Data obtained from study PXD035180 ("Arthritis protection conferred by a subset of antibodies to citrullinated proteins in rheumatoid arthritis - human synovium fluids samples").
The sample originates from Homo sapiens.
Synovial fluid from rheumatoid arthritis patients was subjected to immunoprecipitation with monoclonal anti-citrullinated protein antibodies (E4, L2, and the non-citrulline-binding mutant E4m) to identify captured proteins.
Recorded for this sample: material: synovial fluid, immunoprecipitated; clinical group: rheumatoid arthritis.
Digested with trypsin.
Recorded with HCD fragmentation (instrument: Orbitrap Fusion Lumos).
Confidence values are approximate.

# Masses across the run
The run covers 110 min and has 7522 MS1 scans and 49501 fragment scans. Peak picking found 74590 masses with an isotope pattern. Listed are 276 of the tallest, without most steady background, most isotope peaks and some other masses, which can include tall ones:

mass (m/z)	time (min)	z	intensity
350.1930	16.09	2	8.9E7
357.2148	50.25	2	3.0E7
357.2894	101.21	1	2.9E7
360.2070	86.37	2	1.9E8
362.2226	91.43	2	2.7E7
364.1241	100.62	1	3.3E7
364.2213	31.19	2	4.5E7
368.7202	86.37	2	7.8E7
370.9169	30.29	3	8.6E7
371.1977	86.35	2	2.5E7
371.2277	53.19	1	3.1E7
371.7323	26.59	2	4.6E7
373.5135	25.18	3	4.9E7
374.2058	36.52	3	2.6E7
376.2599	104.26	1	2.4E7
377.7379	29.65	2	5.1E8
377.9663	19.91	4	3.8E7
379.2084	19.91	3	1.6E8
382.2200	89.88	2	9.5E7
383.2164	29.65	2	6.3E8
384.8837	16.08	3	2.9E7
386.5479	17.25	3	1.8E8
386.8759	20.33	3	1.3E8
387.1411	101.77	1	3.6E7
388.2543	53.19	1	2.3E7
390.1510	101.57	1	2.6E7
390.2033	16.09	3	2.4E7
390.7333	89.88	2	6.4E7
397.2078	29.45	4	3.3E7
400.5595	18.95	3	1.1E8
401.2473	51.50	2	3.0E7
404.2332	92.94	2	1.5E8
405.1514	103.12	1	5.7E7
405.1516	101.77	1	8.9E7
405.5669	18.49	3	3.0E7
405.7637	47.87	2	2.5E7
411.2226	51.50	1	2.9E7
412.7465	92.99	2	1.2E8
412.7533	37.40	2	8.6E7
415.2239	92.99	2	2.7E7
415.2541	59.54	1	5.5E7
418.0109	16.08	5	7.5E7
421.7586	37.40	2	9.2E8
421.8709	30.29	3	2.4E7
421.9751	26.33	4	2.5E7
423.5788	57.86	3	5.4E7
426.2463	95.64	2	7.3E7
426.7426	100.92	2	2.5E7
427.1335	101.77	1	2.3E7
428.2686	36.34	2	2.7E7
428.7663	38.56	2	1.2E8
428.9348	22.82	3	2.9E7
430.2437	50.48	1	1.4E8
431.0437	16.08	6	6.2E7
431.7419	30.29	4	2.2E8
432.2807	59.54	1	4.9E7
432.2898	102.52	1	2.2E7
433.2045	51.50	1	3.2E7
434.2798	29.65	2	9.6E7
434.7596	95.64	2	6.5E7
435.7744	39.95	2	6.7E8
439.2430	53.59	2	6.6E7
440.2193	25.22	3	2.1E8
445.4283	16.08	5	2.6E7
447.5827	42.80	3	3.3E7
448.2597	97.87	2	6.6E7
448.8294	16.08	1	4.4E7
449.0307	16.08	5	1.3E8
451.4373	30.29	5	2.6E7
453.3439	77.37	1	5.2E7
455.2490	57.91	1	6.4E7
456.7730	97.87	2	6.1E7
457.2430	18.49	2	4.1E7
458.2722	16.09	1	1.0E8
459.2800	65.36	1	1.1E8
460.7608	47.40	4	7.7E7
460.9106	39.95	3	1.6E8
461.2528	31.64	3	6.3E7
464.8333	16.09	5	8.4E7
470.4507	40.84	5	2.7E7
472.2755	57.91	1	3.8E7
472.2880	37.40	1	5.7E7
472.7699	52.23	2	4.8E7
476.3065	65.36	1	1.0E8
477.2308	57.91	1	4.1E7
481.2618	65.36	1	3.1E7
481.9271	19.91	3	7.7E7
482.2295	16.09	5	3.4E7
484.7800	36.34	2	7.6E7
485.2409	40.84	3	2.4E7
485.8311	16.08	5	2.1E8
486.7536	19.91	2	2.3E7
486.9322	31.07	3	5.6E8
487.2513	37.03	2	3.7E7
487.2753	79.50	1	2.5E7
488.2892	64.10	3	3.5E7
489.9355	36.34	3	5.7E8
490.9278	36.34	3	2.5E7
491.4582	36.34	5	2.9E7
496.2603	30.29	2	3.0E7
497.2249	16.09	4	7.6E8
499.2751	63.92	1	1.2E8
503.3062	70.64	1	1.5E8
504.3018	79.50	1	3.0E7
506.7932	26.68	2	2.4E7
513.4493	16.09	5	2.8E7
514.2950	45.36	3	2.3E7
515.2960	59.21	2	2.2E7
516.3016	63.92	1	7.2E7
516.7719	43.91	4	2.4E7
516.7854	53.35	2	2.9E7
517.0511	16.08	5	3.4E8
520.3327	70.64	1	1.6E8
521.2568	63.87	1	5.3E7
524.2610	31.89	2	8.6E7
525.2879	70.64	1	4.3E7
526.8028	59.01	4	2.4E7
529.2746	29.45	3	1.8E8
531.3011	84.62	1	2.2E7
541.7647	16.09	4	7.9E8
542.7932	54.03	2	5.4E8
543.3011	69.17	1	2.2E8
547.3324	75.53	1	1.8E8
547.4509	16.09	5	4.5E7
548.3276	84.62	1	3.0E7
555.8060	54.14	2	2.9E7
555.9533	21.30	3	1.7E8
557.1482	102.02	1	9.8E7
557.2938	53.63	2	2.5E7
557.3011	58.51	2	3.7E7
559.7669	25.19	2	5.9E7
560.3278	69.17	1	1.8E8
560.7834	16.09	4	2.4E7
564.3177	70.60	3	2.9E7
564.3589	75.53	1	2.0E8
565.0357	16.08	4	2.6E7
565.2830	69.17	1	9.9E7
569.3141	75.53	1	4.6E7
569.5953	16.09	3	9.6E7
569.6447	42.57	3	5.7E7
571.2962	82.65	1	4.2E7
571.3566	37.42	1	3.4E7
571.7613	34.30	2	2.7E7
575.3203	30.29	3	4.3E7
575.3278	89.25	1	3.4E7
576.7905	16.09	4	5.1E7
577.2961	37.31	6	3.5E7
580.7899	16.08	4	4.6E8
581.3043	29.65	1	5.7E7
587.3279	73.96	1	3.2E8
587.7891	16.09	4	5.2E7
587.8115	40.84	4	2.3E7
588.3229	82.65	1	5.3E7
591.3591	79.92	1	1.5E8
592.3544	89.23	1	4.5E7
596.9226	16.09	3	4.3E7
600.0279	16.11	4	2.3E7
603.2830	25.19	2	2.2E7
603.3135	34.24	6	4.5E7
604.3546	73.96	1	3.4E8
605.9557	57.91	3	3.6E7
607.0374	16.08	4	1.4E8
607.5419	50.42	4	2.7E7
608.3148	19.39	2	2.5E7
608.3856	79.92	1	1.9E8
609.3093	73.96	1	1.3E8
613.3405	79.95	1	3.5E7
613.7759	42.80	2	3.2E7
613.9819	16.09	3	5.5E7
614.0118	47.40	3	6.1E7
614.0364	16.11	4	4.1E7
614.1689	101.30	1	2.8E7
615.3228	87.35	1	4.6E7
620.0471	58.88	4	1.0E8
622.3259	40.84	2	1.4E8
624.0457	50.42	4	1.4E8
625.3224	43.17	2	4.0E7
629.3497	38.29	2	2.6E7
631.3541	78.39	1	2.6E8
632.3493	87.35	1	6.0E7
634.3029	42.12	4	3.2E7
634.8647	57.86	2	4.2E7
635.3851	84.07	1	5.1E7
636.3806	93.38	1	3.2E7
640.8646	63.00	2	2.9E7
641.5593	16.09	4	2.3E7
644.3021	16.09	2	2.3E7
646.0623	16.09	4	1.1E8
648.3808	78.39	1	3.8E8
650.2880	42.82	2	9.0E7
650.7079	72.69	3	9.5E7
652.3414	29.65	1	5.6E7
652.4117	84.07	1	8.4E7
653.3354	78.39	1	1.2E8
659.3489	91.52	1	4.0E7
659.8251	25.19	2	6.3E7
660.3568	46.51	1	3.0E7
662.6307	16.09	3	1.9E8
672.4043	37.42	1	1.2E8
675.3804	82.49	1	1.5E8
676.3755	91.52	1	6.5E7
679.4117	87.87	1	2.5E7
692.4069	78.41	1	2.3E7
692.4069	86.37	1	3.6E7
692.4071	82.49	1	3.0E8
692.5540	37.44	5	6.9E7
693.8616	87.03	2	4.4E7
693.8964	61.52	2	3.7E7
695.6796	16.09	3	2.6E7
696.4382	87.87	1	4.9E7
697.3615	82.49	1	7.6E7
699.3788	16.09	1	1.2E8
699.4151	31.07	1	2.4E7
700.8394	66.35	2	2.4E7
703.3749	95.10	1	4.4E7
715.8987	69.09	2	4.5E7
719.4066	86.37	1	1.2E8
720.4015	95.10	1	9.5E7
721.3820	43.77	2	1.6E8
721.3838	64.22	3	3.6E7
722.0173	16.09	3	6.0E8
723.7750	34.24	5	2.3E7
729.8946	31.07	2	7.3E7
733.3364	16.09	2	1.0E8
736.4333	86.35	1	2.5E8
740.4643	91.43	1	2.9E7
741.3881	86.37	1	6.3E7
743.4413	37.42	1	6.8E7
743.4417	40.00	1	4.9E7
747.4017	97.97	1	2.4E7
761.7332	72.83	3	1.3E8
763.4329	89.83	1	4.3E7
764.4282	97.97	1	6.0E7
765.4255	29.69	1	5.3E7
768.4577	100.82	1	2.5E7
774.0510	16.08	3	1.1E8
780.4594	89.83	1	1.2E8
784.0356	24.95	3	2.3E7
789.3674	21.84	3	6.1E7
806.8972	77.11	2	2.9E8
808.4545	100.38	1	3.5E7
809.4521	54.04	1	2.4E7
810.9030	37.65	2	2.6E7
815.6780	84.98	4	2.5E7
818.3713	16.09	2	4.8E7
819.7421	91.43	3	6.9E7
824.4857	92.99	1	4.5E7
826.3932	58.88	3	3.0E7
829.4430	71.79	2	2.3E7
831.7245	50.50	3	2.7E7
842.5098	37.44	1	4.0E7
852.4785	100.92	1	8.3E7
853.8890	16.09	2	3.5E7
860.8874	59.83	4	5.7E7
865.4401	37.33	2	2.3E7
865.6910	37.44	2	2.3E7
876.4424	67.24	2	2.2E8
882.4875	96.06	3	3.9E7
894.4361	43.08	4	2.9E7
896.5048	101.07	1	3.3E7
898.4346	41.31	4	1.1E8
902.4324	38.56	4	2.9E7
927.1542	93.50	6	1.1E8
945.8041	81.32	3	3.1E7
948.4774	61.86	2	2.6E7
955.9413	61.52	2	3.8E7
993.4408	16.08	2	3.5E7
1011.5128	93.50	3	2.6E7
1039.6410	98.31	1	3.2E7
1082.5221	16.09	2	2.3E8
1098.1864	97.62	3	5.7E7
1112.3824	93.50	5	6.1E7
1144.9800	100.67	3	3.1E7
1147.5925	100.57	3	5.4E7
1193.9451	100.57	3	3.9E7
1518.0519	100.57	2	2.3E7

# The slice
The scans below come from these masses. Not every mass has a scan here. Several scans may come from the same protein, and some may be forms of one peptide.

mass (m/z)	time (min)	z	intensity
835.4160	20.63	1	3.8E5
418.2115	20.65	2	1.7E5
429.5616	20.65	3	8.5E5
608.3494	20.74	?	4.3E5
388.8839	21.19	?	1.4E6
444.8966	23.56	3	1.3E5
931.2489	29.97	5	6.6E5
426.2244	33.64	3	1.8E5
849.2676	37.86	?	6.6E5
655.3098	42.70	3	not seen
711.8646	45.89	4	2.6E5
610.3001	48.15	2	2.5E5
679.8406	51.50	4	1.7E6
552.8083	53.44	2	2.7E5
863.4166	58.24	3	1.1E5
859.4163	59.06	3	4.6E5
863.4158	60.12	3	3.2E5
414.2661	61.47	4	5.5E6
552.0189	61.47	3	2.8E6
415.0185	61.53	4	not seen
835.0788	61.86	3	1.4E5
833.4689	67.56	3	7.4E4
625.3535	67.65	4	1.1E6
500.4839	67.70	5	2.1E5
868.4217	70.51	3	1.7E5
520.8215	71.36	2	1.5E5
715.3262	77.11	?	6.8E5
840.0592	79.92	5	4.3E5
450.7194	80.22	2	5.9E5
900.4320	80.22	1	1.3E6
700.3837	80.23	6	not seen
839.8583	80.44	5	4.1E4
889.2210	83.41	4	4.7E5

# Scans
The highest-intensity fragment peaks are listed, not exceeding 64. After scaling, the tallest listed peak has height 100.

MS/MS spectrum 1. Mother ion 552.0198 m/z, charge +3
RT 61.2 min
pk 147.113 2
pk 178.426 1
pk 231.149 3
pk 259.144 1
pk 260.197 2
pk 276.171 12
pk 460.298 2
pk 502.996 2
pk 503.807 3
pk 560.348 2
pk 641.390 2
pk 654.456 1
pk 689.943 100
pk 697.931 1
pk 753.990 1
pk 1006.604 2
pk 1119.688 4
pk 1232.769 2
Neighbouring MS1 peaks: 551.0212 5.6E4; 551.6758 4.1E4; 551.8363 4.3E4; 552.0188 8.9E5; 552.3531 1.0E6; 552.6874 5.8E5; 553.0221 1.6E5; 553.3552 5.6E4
Peptide candidates: {"FKPIRTGISPLALIK": "very likely, 90%"}
Source protein: Apolipoprotein B-100 (APOB, P04114)
Peak annotations:
ion	m/z
y1	147.113
b2-NH3	259.144
y2	260.197
b2	276.171
y13^3	460.298
y14^3	502.996
b12^2	641.390
y6	654.456
y13^2	689.943
b13^2	697.931
y14^2	753.990

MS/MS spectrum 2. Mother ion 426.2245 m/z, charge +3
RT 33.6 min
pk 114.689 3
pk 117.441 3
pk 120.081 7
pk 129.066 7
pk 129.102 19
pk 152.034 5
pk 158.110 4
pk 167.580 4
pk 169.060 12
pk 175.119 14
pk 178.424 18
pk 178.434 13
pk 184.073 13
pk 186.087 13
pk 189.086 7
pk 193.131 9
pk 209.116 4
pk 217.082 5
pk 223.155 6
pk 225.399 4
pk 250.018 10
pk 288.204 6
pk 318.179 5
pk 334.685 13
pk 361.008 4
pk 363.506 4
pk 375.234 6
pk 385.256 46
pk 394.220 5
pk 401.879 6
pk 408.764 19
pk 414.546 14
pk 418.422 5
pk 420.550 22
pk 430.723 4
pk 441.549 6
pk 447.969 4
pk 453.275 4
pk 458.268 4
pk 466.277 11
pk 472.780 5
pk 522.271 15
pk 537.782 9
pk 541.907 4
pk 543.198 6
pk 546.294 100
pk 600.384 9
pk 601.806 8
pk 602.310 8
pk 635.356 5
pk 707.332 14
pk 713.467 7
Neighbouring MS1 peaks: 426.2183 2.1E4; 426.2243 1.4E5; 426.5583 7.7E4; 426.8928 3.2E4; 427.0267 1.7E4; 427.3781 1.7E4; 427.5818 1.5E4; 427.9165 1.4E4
Peptide candidates: {"GQC[+57.0215]DRFKPIR": "near certain, 99%"}
Source protein: Apolipoprotein B-100 (APOB, P04114)
Peak annotations:
ion	m/z
immonium F	120.081
b2-NH3	169.060
y1	175.119
b2	186.087
y3^2	193.131
y2	288.204
y3	385.256
y6^2	408.764
parent-NH3^3	420.550
y7^2	466.277
y8-NH3^2	537.782
y8^2	546.294
y9-NH3^2	601.806
y9-NH3^2 13C	602.310

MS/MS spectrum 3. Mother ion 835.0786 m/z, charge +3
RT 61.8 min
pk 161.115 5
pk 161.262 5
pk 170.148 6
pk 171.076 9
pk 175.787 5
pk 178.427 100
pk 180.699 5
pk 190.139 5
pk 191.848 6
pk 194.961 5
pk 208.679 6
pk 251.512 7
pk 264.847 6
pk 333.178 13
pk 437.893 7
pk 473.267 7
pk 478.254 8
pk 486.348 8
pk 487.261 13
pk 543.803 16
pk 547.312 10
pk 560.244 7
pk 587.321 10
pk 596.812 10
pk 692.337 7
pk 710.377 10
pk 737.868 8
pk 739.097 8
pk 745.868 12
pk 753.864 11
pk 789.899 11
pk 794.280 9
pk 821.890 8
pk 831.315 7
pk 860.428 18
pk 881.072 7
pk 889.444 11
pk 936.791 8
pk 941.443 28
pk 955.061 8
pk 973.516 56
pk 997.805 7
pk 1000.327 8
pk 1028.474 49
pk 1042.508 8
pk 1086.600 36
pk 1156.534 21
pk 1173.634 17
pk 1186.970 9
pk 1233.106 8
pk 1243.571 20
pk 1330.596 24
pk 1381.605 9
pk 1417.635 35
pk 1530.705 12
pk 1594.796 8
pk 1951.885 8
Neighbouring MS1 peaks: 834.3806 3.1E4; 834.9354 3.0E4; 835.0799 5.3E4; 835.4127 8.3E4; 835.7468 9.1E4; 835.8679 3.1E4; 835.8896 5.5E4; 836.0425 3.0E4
Peptide candidates: {"GM[+15.9949]TRPLSTLISSSQSCQYTLDAK": "very likely, 95%"}
Source protein: Apolipoprotein B-100 (APOB, P04114)
Peak annotations:
ion	m/z
y3	333.178
b9-H2O^2	478.254
b9^2	487.261
b10^2	543.803
y5	547.312
b11^2	587.321
y6	710.377
b8	860.428
y8	941.443
b9	973.516
y9	1028.474
b10	1086.600
y10	1156.534
b11	1173.634
y11	1243.571
y12	1330.596
y13	1417.635
y14	1530.705

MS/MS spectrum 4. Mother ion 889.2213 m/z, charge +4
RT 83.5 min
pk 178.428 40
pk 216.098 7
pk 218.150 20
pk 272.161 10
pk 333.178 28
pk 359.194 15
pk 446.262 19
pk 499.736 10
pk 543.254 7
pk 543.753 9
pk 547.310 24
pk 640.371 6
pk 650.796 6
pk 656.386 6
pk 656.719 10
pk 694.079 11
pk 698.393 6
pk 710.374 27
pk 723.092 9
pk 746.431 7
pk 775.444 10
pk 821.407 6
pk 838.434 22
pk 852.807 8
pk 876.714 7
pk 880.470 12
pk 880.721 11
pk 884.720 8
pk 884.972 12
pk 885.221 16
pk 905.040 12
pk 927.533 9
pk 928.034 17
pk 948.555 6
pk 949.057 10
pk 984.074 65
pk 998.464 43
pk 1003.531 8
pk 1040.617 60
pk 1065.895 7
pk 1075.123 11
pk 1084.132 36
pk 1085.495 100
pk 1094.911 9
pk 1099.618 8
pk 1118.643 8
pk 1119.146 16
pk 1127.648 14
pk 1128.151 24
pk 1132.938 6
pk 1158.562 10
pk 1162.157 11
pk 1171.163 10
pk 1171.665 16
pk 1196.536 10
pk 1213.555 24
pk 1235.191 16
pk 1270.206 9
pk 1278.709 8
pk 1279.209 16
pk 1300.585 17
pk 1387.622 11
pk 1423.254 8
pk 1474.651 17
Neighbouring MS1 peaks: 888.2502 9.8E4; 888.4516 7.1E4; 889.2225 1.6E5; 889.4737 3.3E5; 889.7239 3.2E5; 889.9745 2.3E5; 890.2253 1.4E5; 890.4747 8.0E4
Compared with scan 3, the neutral mass is about 1050.64 Da heavier. The peaks in common include scan 3's y3, y5 and y6.
Peptide candidates: {"TGISPLALIKGM[+15.9949]TRPLSTLISSSQSC[+57.0215]QYTLDAK": "near certain, 99%"}
Source protein: Apolipoprotein B-100 (APOB, P04114)
Peak annotations:
ion	m/z
internal SQ	216.098
y2	218.150
b3	272.161
y3	333.178
b4	359.194
y4	446.262
y8^2	499.736
y9^2	543.254
y9^2 13C	543.753
y5	547.310
b7	640.371
y11^2	650.796
b19^3	656.386
b19^3 13C	656.719
b20^3	694.079
y6	710.374
b21^3	723.092
y7-NH3	821.407
y7	838.434
b25^3	852.807
parent-H2O^4	884.720
parent-NH3^4	884.972
parent-NH3^4 13C	885.221
b18^2	927.533
b18^2 13C	928.034
b19^2	984.074
y8	998.464
b20^2	1040.617
y29^3	1065.895
b21-H2O^2	1075.123
b21^2	1084.132
y9	1085.495
y30^3	1094.911
b22-H2O^2	1118.643
b22-H2O^2 13C	1119.146
b22^2	1127.648
b22^2 13C	1128.151
b23-H2O^2	1162.157
b23^2	1171.163
b23^2 13C	1171.665
y10-NH3	1196.536
y10	1213.555
b24^2	1235.191
b25-NH3^2	1270.206
b25^2	1278.709
b25^2 13C	1279.209
y11	1300.585
y12	1387.622
y13	1474.651

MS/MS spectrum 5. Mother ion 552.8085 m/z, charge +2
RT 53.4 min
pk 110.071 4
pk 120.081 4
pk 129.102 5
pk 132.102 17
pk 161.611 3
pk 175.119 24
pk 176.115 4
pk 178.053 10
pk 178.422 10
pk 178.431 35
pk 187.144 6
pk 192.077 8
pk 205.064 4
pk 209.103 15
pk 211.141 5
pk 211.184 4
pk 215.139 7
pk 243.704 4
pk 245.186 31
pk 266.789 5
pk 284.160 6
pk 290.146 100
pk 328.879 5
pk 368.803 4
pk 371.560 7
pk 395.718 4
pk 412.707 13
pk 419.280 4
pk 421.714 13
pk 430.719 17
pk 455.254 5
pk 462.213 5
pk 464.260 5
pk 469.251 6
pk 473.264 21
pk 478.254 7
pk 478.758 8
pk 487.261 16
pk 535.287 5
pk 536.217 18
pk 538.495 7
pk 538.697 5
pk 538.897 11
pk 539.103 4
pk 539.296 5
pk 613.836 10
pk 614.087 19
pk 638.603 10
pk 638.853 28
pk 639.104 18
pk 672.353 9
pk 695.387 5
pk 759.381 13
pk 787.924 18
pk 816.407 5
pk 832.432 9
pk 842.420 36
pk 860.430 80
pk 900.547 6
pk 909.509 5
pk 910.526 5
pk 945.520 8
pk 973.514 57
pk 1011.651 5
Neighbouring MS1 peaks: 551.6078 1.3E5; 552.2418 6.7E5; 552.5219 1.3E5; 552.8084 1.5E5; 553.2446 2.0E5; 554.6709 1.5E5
Against scan 3, the neutral mass is about 1398.61 Da lighter. Shared peaks include scan 3's b8, b9 and b9^2.
Peptide candidates: {"GM[+15.9949]TRPLSTLI": "near certain, 99%"}
Source protein: Apolipoprotein B-100 (APOB, P04114)
Peak annotations:
ion	m/z
y1	132.102
b2	205.064
y2	245.186
b8-H2O^2	421.714
b8^2	430.719
b4	462.213
b9-H2O^2	478.254
b9-H2O^2 13C	478.758
b9^2	487.261
b6	672.353
b7-CH4SO	695.387
b7	759.381
a8	832.432
b8-H2O	842.420
b8	860.430
y8	900.547
b9-CH4SO	909.509
a9	945.520
b9	973.514

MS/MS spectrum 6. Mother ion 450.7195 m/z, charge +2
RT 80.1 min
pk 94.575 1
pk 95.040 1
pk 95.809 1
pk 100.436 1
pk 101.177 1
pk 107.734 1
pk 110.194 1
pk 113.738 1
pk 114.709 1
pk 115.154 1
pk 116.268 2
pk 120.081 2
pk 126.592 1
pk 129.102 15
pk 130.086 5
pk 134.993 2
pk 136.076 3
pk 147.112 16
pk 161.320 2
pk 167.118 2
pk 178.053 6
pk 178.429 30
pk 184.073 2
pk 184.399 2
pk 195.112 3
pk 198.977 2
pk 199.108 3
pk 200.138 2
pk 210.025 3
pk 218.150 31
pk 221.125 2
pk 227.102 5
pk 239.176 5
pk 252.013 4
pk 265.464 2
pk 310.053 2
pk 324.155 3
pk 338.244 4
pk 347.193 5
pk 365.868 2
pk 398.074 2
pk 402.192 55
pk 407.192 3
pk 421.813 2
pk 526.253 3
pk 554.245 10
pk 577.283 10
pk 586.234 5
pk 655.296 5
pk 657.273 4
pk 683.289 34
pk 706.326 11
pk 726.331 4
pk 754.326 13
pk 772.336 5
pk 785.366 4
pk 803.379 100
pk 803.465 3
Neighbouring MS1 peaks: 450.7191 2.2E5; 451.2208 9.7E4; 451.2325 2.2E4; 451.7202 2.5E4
Peptide candidates: {"PPETEEAK": "near certain, 99%"}
Source protein: Apolipoprotein B-100 (APOB, P04114)
Peak annotations:
ion	m/z
y1-H2O	129.102
y1-NH3	130.086
y1	147.112
a2	167.118
b2	195.112
internal PE-CO	199.108
y2-H2O	200.138
y2	218.150
internal PE	227.102
b3	324.155
y3	347.193
y7^2	402.192
b4-H2O	407.192
a5	526.253
b5	554.245
y5	577.283
internal PETEE	586.234
a6	655.296
internal PETEEA	657.273
b6	683.289
y6	706.326
a7	726.331
b7	754.326
y7-H2O	785.366
y7	803.379

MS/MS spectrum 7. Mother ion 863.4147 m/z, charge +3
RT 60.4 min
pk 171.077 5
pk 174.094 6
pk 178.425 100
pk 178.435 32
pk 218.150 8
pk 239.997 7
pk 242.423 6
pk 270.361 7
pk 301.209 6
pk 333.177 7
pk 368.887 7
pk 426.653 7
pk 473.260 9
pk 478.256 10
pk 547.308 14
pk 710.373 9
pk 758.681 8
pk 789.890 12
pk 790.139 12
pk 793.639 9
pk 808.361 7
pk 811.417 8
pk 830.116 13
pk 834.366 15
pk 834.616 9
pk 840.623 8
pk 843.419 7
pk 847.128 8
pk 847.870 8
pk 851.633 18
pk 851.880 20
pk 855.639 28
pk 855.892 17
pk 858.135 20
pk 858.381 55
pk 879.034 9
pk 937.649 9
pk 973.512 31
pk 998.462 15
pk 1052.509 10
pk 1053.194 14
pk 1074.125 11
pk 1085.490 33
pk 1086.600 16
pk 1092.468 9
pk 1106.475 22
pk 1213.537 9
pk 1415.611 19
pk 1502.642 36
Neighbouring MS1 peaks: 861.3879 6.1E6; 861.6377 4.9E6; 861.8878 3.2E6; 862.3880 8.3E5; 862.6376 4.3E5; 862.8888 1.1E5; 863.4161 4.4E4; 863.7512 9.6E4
Peptide candidates: {"GM[+15.9949]TRPLSTLISS[+27.9949]SQSC[+57.0215]QYTLDAK": "long shot, 15%", "GM[+15.9949]TRPLSTLISSS[+27.9949]QSC[+57.0215]QYTLDAK": "long shot, 15%"}
Source protein: Apolipoprotein B-100 (APOB, P04114), if the peptide is right
Peak annotations for the first candidate:
ion	m/z
y2	218.150
y3	333.177
b9-H2O^2	478.256
y5	547.308
y6	710.373
y14^2	808.361
b9	973.512
y8	998.462
y9	1085.490
b10	1086.600
y12	1415.611
y13	1502.642

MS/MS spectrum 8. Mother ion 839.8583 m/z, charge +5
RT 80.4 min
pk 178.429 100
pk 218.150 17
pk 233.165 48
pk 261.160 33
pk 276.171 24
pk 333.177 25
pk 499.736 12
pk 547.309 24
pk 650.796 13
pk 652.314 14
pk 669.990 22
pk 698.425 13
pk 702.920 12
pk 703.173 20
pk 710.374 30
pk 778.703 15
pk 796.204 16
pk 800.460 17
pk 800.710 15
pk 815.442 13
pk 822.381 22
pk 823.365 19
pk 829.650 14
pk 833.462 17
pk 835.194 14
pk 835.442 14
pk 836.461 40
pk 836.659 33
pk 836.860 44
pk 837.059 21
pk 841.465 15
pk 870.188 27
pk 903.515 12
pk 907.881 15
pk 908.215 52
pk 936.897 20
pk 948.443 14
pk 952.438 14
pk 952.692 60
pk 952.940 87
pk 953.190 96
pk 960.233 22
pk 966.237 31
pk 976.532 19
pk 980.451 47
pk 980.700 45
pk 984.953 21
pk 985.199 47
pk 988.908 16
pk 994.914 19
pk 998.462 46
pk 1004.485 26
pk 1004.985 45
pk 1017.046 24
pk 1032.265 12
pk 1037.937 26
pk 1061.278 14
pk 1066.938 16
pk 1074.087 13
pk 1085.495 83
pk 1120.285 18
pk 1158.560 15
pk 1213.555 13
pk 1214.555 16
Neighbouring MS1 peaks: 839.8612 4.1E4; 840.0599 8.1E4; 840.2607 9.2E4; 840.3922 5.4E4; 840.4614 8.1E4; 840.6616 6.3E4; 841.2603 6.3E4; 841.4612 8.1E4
Compared with scan 4, the neutral mass is about 641.40 Da heavier. Recurring here: scan 4's y3, y5, y6, y8, y8^2, y9, y10 and y11^2. Shifted by that mass, divided by the ion's charge: scan 4's b19^3 to 870.188 (b24^3 here), b20^3 to 907.881 (b25^3 here), b21^3 to 936.897 (b26^3 here).
Peptide candidates: {"FKPIRTGISPLALIKGM[+15.9949]TRPLSTLISSSQSC[+57.0215]QYTLDAK": "very likely, 90%"}
Source protein: Apolipoprotein B-100 (APOB, P04114)
Peak annotations:
ion	m/z
y2	218.150
b2	276.171
y3	333.177
y8^2	499.736
y5	547.309
y11^2	650.796
y6	710.374
parent-NH3^5	836.461
parent-NH3^5 13C	836.659
parent-NH3^5 13C2	836.860
parent-NH3^5 13C3	837.059
b24^3	870.188
b25^3	907.881
b26^3	936.897
y8-H2O	980.451
b28^3	994.914
y8	998.462
y9	1085.495
y10	1213.555
y10 13C	1214.555

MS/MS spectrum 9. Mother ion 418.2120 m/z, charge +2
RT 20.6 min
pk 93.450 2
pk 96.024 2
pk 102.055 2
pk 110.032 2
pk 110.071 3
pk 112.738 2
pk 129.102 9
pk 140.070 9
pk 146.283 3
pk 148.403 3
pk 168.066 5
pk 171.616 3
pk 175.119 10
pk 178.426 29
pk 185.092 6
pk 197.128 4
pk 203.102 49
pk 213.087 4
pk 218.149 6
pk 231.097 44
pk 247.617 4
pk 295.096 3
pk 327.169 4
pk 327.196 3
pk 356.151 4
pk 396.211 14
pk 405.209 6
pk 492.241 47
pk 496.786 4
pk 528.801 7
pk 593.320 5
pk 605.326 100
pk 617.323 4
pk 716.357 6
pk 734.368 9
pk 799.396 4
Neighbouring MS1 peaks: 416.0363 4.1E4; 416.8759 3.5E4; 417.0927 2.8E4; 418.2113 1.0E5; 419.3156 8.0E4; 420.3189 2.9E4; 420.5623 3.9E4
Peptide candidates: {"TEISTER": "near certain, 99%"}
Source protein: Apolipoprotein B-100 (APOB, P04114)
Peak annotations:
ion	m/z
immonium E	102.055
y1	175.119
a2	203.102
b2-H2O	213.087
b2	231.097
y3	405.209
y4	492.241
y5	605.326
y6-H2O	716.357
y6	734.368

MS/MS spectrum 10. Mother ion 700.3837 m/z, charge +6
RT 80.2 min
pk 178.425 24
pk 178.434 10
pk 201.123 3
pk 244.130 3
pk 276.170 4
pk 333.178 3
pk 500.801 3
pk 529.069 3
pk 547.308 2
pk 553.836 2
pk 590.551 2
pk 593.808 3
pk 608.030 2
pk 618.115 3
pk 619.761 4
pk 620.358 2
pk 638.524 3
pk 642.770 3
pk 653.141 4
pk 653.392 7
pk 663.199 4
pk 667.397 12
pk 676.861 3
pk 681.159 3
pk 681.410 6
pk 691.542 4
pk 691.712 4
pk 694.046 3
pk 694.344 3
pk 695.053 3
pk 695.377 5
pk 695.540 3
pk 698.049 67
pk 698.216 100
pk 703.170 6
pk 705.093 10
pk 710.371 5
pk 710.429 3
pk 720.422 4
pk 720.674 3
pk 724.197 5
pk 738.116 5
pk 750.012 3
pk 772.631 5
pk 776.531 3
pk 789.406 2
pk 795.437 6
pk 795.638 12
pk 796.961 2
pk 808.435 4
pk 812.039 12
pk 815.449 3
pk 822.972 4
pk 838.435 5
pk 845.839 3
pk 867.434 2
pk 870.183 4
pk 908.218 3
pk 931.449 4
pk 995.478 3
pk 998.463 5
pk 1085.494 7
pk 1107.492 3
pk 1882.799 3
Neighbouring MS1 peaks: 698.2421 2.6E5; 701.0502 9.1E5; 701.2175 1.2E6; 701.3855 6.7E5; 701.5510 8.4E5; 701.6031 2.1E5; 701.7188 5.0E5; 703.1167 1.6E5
Peptide candidates: {"FKPIRTGISPLALIKGM[+15.9949]TRPLSTLISSSQSC[+57.0215]QYTLDAK picked at isotope +2": "toss-up, 55%"}
Source protein: Apolipoprotein B-100 (APOB, P04114), if the peptide is right
Peak annotations:
ion	m/z
y2-NH3	201.123
b2	276.170
y3	333.178
b9^2	500.801
y5	547.308
y6	710.371
y7	838.435
b24^3	870.183
y8	998.463
y9	1085.494

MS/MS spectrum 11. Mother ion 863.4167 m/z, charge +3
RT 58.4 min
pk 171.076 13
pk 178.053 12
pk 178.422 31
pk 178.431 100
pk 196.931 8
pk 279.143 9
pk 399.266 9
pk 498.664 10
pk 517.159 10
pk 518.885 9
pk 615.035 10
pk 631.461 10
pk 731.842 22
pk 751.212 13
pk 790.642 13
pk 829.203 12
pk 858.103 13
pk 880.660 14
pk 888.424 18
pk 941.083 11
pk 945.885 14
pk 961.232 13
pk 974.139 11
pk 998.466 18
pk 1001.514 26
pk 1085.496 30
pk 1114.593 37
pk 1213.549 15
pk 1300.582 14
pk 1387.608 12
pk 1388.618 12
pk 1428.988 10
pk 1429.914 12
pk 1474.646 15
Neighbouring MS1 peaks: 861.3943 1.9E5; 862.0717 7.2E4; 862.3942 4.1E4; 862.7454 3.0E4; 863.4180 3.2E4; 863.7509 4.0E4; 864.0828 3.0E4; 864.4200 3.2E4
Peptide candidates: {"GM[+15.9949]TRPLS[+27.9949]TLISSSQSC[+57.0215]QYTLDAK": "long shot, 15%", "GM[+15.9949]TRPLST[+27.9949]LISSSQSC[+57.0215]QYTLDAK": "long shot, 10%", "GM[+15.9949]T[+27.9949]RPLSTLISSSQSC[+57.0215]QYTLDAK": "long shot, 10%", "[+27.9949]-GM[+15.9949]TRPLSTLISSSQSC[+57.0215]QYTLDAK": "long shot, 5%"}
Source protein: Apolipoprotein B-100 (APOB, P04114), if the peptide is right
Peak annotations for the first candidate:
ion	m/z
b8	888.424
y8	998.466
b9	1001.514
y9	1085.496
b10	1114.593
y10	1213.549
y11	1300.582
y12	1387.608
y12 13C	1388.618
y13	1474.646

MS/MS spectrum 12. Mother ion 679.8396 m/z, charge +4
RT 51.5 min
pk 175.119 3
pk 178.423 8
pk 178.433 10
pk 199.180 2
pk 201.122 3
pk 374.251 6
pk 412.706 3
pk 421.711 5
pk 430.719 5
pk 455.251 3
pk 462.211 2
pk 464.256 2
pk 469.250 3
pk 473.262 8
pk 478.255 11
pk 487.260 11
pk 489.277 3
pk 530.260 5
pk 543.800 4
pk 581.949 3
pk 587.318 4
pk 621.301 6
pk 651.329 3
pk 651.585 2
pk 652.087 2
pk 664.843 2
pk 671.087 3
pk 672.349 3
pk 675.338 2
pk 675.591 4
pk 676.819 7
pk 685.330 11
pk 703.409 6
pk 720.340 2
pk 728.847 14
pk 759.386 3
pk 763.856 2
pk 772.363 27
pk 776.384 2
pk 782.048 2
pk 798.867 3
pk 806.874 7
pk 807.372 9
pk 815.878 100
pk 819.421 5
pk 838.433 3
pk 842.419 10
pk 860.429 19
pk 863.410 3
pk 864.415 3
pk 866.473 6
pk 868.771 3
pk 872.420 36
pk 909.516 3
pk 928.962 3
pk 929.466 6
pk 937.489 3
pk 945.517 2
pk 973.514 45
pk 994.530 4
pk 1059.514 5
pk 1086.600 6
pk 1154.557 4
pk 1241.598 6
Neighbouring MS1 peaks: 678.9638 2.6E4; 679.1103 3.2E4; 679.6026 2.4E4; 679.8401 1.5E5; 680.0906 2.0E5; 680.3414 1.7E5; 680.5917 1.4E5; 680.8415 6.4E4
Compared with scan 3, the neutral mass is about 213.12 Da heavier. The peaks in common include scan 3's b8, b9, b9^2, b10, b10^2 and b11^2. Moved by the same mass: that scan's y8 to 1154.557 (y9 here), y9 to 1241.598 (y10 here).
Peptide candidates: {"GM[+15.9949]TRPLSTLISSSQSC[+57.0215]QYTLDAKR": "near certain, 99%"}
Source protein: Apolipoprotein B-100 (APOB, P04114)
Peak annotations:
ion	m/z
y1	175.119
internal LS	201.122
y3	374.251
b8-H2O^2	421.711
b8^2	430.719
b4	462.211
b9-H2O^2	478.255
b9^2	487.260
y4	489.277
b10^2	543.800
y15^3	581.949
b11^2	587.318
y10^2	621.301
b6	672.349
parent-H2O^4	675.338
parent-H2O^4 13C	675.591
y11-NH3^2	676.819
y11^2	685.330
y6	703.409
y12-NH3^2	720.340
y12^2	728.847
b7	759.386
y13-NH3^2	763.856
y13^2	772.363
y14-H2O^2	806.874
y14-NH3^2	807.372
y14^2	815.878
b8-H2O	842.419
b8	860.429
y15-H2O^2	863.410
y7	866.473
y15^2	872.420
b9-CH4SO	909.516
y16^2	928.962
y16^2 13C	929.466
a9	945.517
b9	973.514
y8	994.530
b10	1086.600
y9	1154.557
y10	1241.598

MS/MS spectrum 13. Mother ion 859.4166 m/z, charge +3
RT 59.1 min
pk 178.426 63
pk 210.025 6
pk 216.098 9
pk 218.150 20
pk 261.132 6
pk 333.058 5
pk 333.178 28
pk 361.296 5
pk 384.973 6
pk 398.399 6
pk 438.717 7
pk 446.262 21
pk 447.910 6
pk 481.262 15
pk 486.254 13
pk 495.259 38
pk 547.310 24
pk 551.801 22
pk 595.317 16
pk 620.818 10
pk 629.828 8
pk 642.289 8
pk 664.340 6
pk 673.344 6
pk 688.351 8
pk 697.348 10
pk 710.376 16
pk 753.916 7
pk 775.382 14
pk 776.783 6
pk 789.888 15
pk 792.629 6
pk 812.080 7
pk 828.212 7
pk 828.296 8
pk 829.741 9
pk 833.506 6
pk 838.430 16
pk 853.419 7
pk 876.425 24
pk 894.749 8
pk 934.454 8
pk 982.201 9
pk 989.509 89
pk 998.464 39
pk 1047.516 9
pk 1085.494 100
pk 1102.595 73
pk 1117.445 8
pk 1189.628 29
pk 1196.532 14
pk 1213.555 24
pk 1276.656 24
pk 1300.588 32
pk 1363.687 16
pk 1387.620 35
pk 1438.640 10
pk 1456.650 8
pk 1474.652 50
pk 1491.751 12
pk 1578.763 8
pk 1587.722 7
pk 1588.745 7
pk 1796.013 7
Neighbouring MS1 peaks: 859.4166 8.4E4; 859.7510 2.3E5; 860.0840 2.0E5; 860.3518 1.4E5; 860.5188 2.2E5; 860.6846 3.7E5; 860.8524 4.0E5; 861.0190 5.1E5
Compared with scan 3, this peptide measures about 73.01 Da heavier. The peaks in common include scan 3's y3, y5 and y6.
Peptide candidates: {"GM[+31.9898]TRPLSTLISSSQSC[+57.0215]QYTLDAK": "likely, 80%"}
Source protein: Apolipoprotein B-100 (APOB, P04114), if the peptide is right
Peak annotations:
ion	m/z
internal SQ	216.098
y2	218.150
y3	333.178
b8^2	438.717
y4	446.262
b9-H2O^2	486.254
b9^2	495.259
y5	547.310
b10^2	551.801
b11^2	595.317
b12-H2O^2	629.828
y11-NH3^2	642.289
b13-H2O^2	673.344
b6	688.351
y6	710.376
b7	775.382
b15^2	789.888
y7	838.430
parent-H2O^3	853.419
b8	876.425
b9	989.509
y8	998.464
y9	1085.494
b10	1102.595
b11	1189.628
y10-NH3	1196.532
y10	1213.555
b12	1276.656
y11	1300.588
b13	1363.687
y12	1387.620
y13-H2O	1456.650
y13	1474.652
b14	1491.751
y14	1587.722

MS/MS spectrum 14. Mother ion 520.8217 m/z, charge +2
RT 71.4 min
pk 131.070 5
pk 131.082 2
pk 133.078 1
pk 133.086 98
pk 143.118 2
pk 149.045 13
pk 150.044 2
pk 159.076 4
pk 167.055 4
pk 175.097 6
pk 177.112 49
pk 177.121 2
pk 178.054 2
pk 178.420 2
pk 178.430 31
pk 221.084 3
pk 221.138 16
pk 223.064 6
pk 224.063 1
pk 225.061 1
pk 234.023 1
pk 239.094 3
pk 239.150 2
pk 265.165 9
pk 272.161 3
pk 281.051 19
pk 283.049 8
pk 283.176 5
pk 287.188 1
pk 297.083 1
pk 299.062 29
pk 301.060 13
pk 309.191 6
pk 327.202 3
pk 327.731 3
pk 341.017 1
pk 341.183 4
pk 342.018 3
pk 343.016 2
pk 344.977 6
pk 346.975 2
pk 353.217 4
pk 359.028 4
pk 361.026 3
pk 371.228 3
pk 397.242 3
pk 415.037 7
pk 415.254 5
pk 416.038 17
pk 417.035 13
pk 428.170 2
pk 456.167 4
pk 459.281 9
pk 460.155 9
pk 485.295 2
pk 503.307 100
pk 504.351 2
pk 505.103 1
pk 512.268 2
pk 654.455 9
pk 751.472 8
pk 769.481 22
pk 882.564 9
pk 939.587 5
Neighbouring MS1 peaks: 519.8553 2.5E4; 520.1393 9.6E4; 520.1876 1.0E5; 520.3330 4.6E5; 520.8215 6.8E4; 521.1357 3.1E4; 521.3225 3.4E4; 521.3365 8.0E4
Peptide candidates: {"TGIS[+27.9949]PLALIK": "toss-up, 40%"}
Source protein: Apolipoprotein B-100 (APOB, P04114), if the peptide is right
Peak annotations:
ion	m/z
a2	131.082
b2	159.076
b3	272.161
y6^2	327.731
y6	654.455
y7-H2O	751.472
y7	769.481
y8	882.564
y9	939.587

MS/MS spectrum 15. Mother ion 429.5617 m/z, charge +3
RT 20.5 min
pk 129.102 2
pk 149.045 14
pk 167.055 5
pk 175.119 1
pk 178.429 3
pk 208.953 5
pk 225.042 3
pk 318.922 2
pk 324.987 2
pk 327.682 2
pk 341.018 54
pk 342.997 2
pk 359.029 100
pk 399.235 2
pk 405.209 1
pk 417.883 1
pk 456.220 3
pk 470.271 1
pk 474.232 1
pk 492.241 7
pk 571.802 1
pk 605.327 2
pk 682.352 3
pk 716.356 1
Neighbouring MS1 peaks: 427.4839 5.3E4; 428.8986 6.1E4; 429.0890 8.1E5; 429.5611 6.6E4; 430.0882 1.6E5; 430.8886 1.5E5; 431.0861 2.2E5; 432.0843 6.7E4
Peptide candidates: {"KGNVATE[-18.0106]ISTER": "long shot, 25%", "KGNVAT[-18.0106]EISTER": "long shot, 15%"}
Source protein: Apolipoprotein B-100 (APOB, P04114), if the peptide is right
Peak annotations for the first candidate:
ion	m/z
y1	175.119
b4	399.235
y3	405.209
b5	470.271
y4-H2O	474.232
y4	492.241
y5	605.327
b7	682.352
y6	716.356

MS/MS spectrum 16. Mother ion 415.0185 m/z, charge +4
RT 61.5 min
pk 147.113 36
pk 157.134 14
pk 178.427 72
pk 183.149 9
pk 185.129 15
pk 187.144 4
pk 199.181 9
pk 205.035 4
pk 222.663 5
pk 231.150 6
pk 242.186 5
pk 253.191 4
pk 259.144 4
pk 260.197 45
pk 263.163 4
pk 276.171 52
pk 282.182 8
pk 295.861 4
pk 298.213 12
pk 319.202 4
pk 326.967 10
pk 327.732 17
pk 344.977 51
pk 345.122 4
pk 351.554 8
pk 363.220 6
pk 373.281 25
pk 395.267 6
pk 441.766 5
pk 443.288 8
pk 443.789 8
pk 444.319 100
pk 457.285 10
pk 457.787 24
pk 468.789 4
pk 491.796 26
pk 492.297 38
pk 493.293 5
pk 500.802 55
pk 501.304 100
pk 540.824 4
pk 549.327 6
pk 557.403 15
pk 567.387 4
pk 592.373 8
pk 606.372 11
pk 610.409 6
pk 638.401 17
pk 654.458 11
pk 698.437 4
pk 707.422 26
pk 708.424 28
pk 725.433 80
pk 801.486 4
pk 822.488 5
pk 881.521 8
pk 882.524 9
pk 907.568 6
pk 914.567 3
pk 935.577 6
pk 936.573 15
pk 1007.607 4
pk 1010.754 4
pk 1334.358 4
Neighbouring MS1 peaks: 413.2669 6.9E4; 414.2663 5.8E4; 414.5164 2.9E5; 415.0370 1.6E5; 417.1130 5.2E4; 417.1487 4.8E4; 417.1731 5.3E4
Peptide candidates: {"FKPIRTGISPLALIK picked at isotope +3": "near certain, 99%"}
Source protein: Apolipoprotein B-100 (APOB, P04114)
Peak annotations:
ion	m/z
y1	147.113
internal LA-CO	157.134
internal LA	185.129
y3^2	187.144
y4^2	222.663
y2-H2O	242.186
b2-NH3	259.144
y2	260.197
b2	276.171
internal PLA	282.182
internal LAL	298.213
y6^2	327.732
y3	373.281
internal PLAL	395.267
y4	444.319
b8^2	457.285
b8^2 13C	457.787
b9-H2O^2	491.796
b9-H2O^2 13C	492.297
b9^2	500.802
b9^2 13C	501.304
b10^2	549.327
y5	557.403
internal PIRTGI	638.401
y6	654.458

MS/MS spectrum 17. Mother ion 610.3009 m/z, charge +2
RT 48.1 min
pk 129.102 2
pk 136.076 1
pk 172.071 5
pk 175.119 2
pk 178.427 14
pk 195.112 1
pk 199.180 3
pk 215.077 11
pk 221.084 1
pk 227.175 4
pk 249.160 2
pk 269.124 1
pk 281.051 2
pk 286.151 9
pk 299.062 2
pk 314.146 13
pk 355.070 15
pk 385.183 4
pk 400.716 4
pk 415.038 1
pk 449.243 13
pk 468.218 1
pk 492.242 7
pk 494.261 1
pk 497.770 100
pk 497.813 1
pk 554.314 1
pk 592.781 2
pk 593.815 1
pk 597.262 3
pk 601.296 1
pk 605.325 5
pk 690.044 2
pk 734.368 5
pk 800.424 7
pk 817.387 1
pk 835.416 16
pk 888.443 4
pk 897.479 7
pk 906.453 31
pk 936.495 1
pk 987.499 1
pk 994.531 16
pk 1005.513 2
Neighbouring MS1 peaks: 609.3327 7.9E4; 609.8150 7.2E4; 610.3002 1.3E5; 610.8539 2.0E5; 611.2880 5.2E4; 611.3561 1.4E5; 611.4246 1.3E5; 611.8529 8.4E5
Relative to scan 9, this peptide measures about 384.18 Da heavier. Recurring here: that scan's y1, y4, y5 and y6.
Peptide candidates: {"[+43.0058]-GNVATEISTER": "very likely, 85%"}
Source protein: Apolipoprotein B-100 (APOB, P04114)
Peak annotations:
ion	m/z
y1	175.119
b2	215.077
a3	286.151
b3	314.146
b4	385.183
b5-H2O	468.218
y4	492.242
y9-H2O^2	494.261
b6-H2O	597.262
parent-H2O^2	601.296
y5	605.325
y6	734.368
y7	835.416
y8-H2O	888.443
y8	906.453
y9	1005.513

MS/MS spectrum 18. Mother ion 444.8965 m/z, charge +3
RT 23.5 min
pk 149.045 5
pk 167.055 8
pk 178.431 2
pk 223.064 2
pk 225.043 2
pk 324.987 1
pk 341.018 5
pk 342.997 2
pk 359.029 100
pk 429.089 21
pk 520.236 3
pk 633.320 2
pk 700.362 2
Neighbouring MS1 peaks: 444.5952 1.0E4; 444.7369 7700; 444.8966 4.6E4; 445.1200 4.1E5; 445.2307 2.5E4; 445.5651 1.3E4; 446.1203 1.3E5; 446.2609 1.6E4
Peptide candidates: {"KGNVATEIS[+27.9949]TER": "long shot, 25%", "KGNVATEIST[+27.9949]ER": "long shot, 15%"}
Source protein: Apolipoprotein B-100 (APOB, P04114), if the peptide is right
Peak annotations for the first candidate:
ion	m/z
y4	520.236
y5	633.320
b7	700.362

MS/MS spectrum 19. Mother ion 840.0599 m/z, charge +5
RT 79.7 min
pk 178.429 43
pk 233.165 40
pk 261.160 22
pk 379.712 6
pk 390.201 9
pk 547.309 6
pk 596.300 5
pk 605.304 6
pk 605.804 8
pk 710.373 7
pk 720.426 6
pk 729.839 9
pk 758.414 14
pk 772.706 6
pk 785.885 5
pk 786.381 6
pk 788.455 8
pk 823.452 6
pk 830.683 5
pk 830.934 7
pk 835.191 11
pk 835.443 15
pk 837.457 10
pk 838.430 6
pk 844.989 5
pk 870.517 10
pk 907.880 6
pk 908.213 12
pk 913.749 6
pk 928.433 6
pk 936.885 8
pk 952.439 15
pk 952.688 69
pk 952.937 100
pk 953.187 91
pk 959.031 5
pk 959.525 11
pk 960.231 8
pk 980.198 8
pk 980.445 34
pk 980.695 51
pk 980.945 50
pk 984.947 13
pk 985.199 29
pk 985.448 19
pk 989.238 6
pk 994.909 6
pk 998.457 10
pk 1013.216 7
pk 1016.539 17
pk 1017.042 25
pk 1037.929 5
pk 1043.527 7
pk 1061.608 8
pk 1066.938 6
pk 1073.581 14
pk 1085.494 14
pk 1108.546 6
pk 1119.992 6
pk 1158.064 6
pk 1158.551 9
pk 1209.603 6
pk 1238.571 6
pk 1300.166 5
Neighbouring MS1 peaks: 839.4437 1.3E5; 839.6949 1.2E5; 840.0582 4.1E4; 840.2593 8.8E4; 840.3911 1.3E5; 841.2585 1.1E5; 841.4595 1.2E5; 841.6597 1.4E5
Peptide candidates: {"FKPIRTGISPLALIKGM[+15.9949]TRPLSTLISSSQSC[+57.0215]QYTLDAK picked at isotope +1": "toss-up, 55%"}
Source protein: Apolipoprotein B-100 (APOB, P04114), if the peptide is right
Peak annotations:
ion	m/z
y5	547.309
y6	710.373
y7	838.430
b25^3	907.880
b25^3 13C	908.213
b26^3	936.885
y8-H2O	980.445
b28^3	994.909
y8	998.457
y9	1085.494

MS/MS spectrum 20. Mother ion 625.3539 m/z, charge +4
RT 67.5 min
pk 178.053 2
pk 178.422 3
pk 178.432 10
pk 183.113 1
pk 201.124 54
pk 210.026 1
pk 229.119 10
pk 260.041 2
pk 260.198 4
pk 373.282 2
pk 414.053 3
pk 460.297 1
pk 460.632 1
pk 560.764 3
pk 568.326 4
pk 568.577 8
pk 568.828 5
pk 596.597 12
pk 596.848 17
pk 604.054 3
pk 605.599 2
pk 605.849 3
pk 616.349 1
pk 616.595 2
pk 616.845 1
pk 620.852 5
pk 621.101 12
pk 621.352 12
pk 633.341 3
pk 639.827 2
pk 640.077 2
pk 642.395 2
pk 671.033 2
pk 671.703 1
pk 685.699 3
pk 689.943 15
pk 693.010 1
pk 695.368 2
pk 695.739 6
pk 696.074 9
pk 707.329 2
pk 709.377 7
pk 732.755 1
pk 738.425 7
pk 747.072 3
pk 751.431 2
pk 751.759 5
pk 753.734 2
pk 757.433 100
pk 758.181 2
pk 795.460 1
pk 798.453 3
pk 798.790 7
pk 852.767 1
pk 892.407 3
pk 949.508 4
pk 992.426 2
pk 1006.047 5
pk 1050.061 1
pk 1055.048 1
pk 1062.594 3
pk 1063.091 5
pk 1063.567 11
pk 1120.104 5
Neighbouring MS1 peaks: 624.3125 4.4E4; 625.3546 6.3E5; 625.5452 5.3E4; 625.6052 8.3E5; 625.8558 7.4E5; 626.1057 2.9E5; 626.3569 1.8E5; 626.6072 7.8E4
Against scan 1, the neutral mass is about 844.35 Da heavier. Shared peaks include scan 1's y2, y13^2 and y13^3. Moved by the same mass, divided by the ion's charge: that scan's b12^2 to 1063.567 (b19^2 here), b13^2 to 1120.104 (b20^2 here).
Peptide candidates: {"DLGQC[+57.0215]DRFKPIRTGISPLALIK": "very likely, 90%"}
Source protein: Apolipoprotein B-100 (APOB, P04114)
Peak annotations:
ion	m/z
a2	201.124
b2	229.119
y2	260.198
y3	373.282
y13^3	460.297
y13^3 13C	460.632
b9^2	560.764
y20^4	568.326
y20^4 13C	568.577
y20^4 13C2	568.828
y21^4	596.597
y21^4 13C	596.848
y16^3	604.054
parent-H2O^4	620.852
parent-NH3^4	621.101
parent-NH3^4 13C	621.352
y17^3	642.395
b18^3	685.699
y13^2	689.943
y18^3	695.739
y18^3 13C	696.074
b19^3	709.377
y19^3	738.425
b20^3	747.072
y20^3	757.433
b8	992.426
b19-NH3^2	1055.048
b19^2	1063.567
b20^2	1120.104

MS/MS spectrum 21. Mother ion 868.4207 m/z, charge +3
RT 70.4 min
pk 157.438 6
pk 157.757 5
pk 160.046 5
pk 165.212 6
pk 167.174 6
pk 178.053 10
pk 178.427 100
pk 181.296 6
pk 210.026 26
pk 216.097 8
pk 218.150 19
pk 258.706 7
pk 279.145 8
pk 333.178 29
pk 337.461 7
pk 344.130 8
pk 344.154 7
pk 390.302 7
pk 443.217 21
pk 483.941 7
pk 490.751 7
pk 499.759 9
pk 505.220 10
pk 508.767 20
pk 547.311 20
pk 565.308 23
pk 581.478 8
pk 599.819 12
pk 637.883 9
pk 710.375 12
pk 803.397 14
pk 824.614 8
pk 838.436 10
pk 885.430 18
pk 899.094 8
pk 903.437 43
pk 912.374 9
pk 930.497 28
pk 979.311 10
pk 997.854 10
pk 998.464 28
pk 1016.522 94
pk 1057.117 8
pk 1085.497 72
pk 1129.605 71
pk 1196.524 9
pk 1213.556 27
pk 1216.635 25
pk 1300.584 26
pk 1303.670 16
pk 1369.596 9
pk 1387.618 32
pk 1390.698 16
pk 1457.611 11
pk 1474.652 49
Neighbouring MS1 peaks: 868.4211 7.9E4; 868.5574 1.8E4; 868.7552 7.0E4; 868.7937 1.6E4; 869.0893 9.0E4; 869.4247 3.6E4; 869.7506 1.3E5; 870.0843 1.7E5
Relative to scan 3, the neutral mass is about 100.03 Da heavier. Recurring here: scan 3's y3, y5 and y6.
Peptide candidates: {"[+43.0058]-GM[+15.9949]TRPLSTLISSSQSC[+57.0215]QYTLDAK": "likely, 70%"}
Source protein: Apolipoprotein B-100 (APOB, P04114), if the peptide is right
Peak annotations:
ion	m/z
internal SQ	216.097
y2	218.150
y3	333.178
b8-H2O^2	443.217
b9-H2O^2	499.759
b4	505.220
b9^2	508.767
y5	547.311
b10^2	565.308
b11-H2O^2	599.819
y6	710.375
b15^2	803.397
y7	838.436
b8-H2O	885.430
b8	903.437
y8	998.464
b9	1016.522
y9	1085.497
b10	1129.605
y10-NH3	1196.524
y10	1213.556
b11	1216.635
y11	1300.584
b12	1303.670
y12	1387.618
b13	1390.698
y13	1474.652

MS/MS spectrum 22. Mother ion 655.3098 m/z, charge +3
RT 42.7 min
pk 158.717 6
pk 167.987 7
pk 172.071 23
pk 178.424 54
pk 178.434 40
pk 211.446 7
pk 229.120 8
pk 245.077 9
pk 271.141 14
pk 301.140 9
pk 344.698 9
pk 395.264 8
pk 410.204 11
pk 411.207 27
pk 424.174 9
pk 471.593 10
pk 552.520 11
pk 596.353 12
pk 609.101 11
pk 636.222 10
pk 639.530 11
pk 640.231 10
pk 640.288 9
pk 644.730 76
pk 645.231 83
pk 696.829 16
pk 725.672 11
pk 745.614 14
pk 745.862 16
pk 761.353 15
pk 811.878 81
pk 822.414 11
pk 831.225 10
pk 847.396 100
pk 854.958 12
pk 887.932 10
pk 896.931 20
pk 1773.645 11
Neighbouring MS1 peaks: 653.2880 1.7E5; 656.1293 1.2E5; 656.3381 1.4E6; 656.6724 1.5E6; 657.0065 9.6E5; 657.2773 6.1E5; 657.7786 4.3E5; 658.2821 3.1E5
Peptide candidates: {"GNVATEISTERDLGQCDR": "very likely, 90%"}
Source protein: Apolipoprotein B-100 (APOB, P04114)
Peak annotations:
ion	m/z
b2	172.071
b3	271.141
y11^2	640.288
y12^2	696.829
y13^2	761.353
y14^2	811.878
y15^2	847.396
y16-H2O^2	887.932
y16^2	896.931

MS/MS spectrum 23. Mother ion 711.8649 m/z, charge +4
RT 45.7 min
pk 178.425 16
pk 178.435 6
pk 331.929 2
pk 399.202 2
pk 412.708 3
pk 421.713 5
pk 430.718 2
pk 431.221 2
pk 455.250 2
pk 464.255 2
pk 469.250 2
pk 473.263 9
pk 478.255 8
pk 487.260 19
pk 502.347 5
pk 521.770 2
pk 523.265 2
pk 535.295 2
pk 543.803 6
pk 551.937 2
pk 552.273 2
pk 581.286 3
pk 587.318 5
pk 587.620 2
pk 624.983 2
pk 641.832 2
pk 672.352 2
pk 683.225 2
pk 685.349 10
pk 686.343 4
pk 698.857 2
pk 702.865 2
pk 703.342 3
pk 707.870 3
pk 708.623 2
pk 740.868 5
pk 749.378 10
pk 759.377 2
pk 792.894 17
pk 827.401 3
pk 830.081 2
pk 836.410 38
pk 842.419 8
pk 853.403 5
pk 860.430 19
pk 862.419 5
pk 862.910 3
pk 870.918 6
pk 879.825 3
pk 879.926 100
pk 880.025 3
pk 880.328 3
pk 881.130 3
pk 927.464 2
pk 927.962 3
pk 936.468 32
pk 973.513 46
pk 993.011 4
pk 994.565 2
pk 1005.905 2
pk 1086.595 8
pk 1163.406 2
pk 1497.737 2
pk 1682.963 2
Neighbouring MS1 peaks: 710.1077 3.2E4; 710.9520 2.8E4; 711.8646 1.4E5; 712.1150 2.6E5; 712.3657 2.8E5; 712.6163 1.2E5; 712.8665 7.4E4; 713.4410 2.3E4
Relative to scan 12, the neutral mass is about 128.10 Da heavier. Shared peaks include that scan's b7, b8, b8^2, b9, b9^2, b10, b10^2 and b11^2. Shifted by that mass, divided by the ion's charge: scan 12's y3 to 502.347 (y4 here), y7 to 994.565 (y8 here), y10^2 to 685.349 (y11^2 here), y11^2 to 749.378 (y12^2 here), y12^2 to 792.894 (y13^2 here).
Peptide candidates: {"GM[+15.9949]TRPLSTLISSSQSC[+57.0215]QYTLDAKRK": "near certain, 99%"}
Source protein: Apolipoprotein B-100 (APOB, P04114)
Peak annotations:
ion	m/z
b8-H2O^2	421.713
b8^2	430.718
b9-H2O^2	478.255
b9^2	487.260
y4	502.347
b10^2	543.803
b11^2	587.318
y10^2	641.832
b6	672.352
y11^2	685.349
y12-NH3^2	740.868
y12^2	749.378
b7	759.377
y13^2	792.894
y14-H2O^2	827.401
y14^2	836.410
b8-H2O	842.419
b16-NH3^2	853.403
b8	860.430
y15-H2O^2	870.918
y15^2	879.926
y16-H2O^2	927.464
y16-NH3^2	927.962
y16^2	936.468
b9	973.513
y17^2	993.011
y8	994.565
b10	1086.595
y12	1497.737

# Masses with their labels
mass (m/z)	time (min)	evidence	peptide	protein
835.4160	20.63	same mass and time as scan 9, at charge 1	TEISTER	APOB
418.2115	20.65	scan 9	TEISTER	APOB
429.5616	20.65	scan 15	KGNVATE[-18.0106]ISTER (only a guess)	APOB, if the peptide is right
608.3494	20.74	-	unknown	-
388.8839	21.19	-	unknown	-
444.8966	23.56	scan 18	KGNVATEIS[+27.9949]TER (only a guess)	APOB, if the peptide is right
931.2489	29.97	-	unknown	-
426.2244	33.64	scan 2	GQC[+57.0215]DRFKPIR	APOB
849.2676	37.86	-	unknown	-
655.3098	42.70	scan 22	GNVATEISTERDLGQCDR	APOB
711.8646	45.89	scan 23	GM[+15.9949]TRPLSTLISSSQSC[+57.0215]QYTLDAKRK	APOB
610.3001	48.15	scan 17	[+43.0058]-GNVATEISTER	APOB
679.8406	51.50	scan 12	GM[+15.9949]TRPLSTLISSSQSC[+57.0215]QYTLDAKR	APOB
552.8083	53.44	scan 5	GM[+15.9949]TRPLSTLI	APOB
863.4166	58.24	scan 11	GM[+15.9949]TRPLS[+27.9949]TLISSSQSC[+57.0215]QYTLDAK (only a guess)	APOB, if the peptide is right
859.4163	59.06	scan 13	GM[+31.9898]TRPLSTLISSSQSC[+57.0215]QYTLDAK (uncertain)	APOB, if the peptide is right
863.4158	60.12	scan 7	GM[+15.9949]TRPLSTLISS[+27.9949]SQSC[+57.0215]QYTLDAK (only a guess)	APOB, if the peptide is right
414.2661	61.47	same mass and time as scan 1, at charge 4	FKPIRTGISPLALIK	APOB
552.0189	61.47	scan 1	FKPIRTGISPLALIK	APOB
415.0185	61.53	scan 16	FKPIRTGISPLALIK picked at isotope +3	APOB
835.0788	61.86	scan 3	GM[+15.9949]TRPLSTLISSSQSCQYTLDAK	APOB
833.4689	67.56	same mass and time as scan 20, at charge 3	DLGQC[+57.0215]DRFKPIRTGISPLALIK	APOB
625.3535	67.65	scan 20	DLGQC[+57.0215]DRFKPIRTGISPLALIK	APOB
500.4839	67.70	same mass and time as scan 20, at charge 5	DLGQC[+57.0215]DRFKPIRTGISPLALIK	APOB
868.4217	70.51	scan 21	[+43.0058]-GM[+15.9949]TRPLSTLISSSQSC[+57.0215]QYTLDAK (uncertain)	APOB, if the peptide is right
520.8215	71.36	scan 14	TGIS[+27.9949]PLALIK (only a guess)	APOB, if the peptide is right
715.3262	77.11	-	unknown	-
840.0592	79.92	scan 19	FKPIRTGISPLALIKGM[+15.9949]TRPLSTLISSSQSC[+57.0215]QYTLDAK picked at isotope +1 (uncertain)	APOB, if the peptide is right
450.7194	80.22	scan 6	PPETEEAK	APOB
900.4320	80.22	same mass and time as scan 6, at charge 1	PPETEEAK	APOB
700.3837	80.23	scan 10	FKPIRTGISPLALIKGM[+15.9949]TRPLSTLISSSQSC[+57.0215]QYTLDAK picked at isotope +2 (uncertain)	APOB, if the peptide is right
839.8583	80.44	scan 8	FKPIRTGISPLALIKGM[+15.9949]TRPLSTLISSSQSC[+57.0215]QYTLDAK	APOB
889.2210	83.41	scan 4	TGISPLALIKGM[+15.9949]TRPLSTLISSSQSC[+57.0215]QYTLDAK	APOB

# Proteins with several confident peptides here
- Scans 1, 2, 3, 4, 5, 6, 8, 9, 12, 16, 17, 20, 22 and 23: 13 peptides of Apolipoprotein B-100 (APOB, P04114). These scans cover residues 167-174 and 197-254 of its 4563 residues. Scans 7, 10, 11, 13, 14, 15, 18, 19 and 21 may belong here too.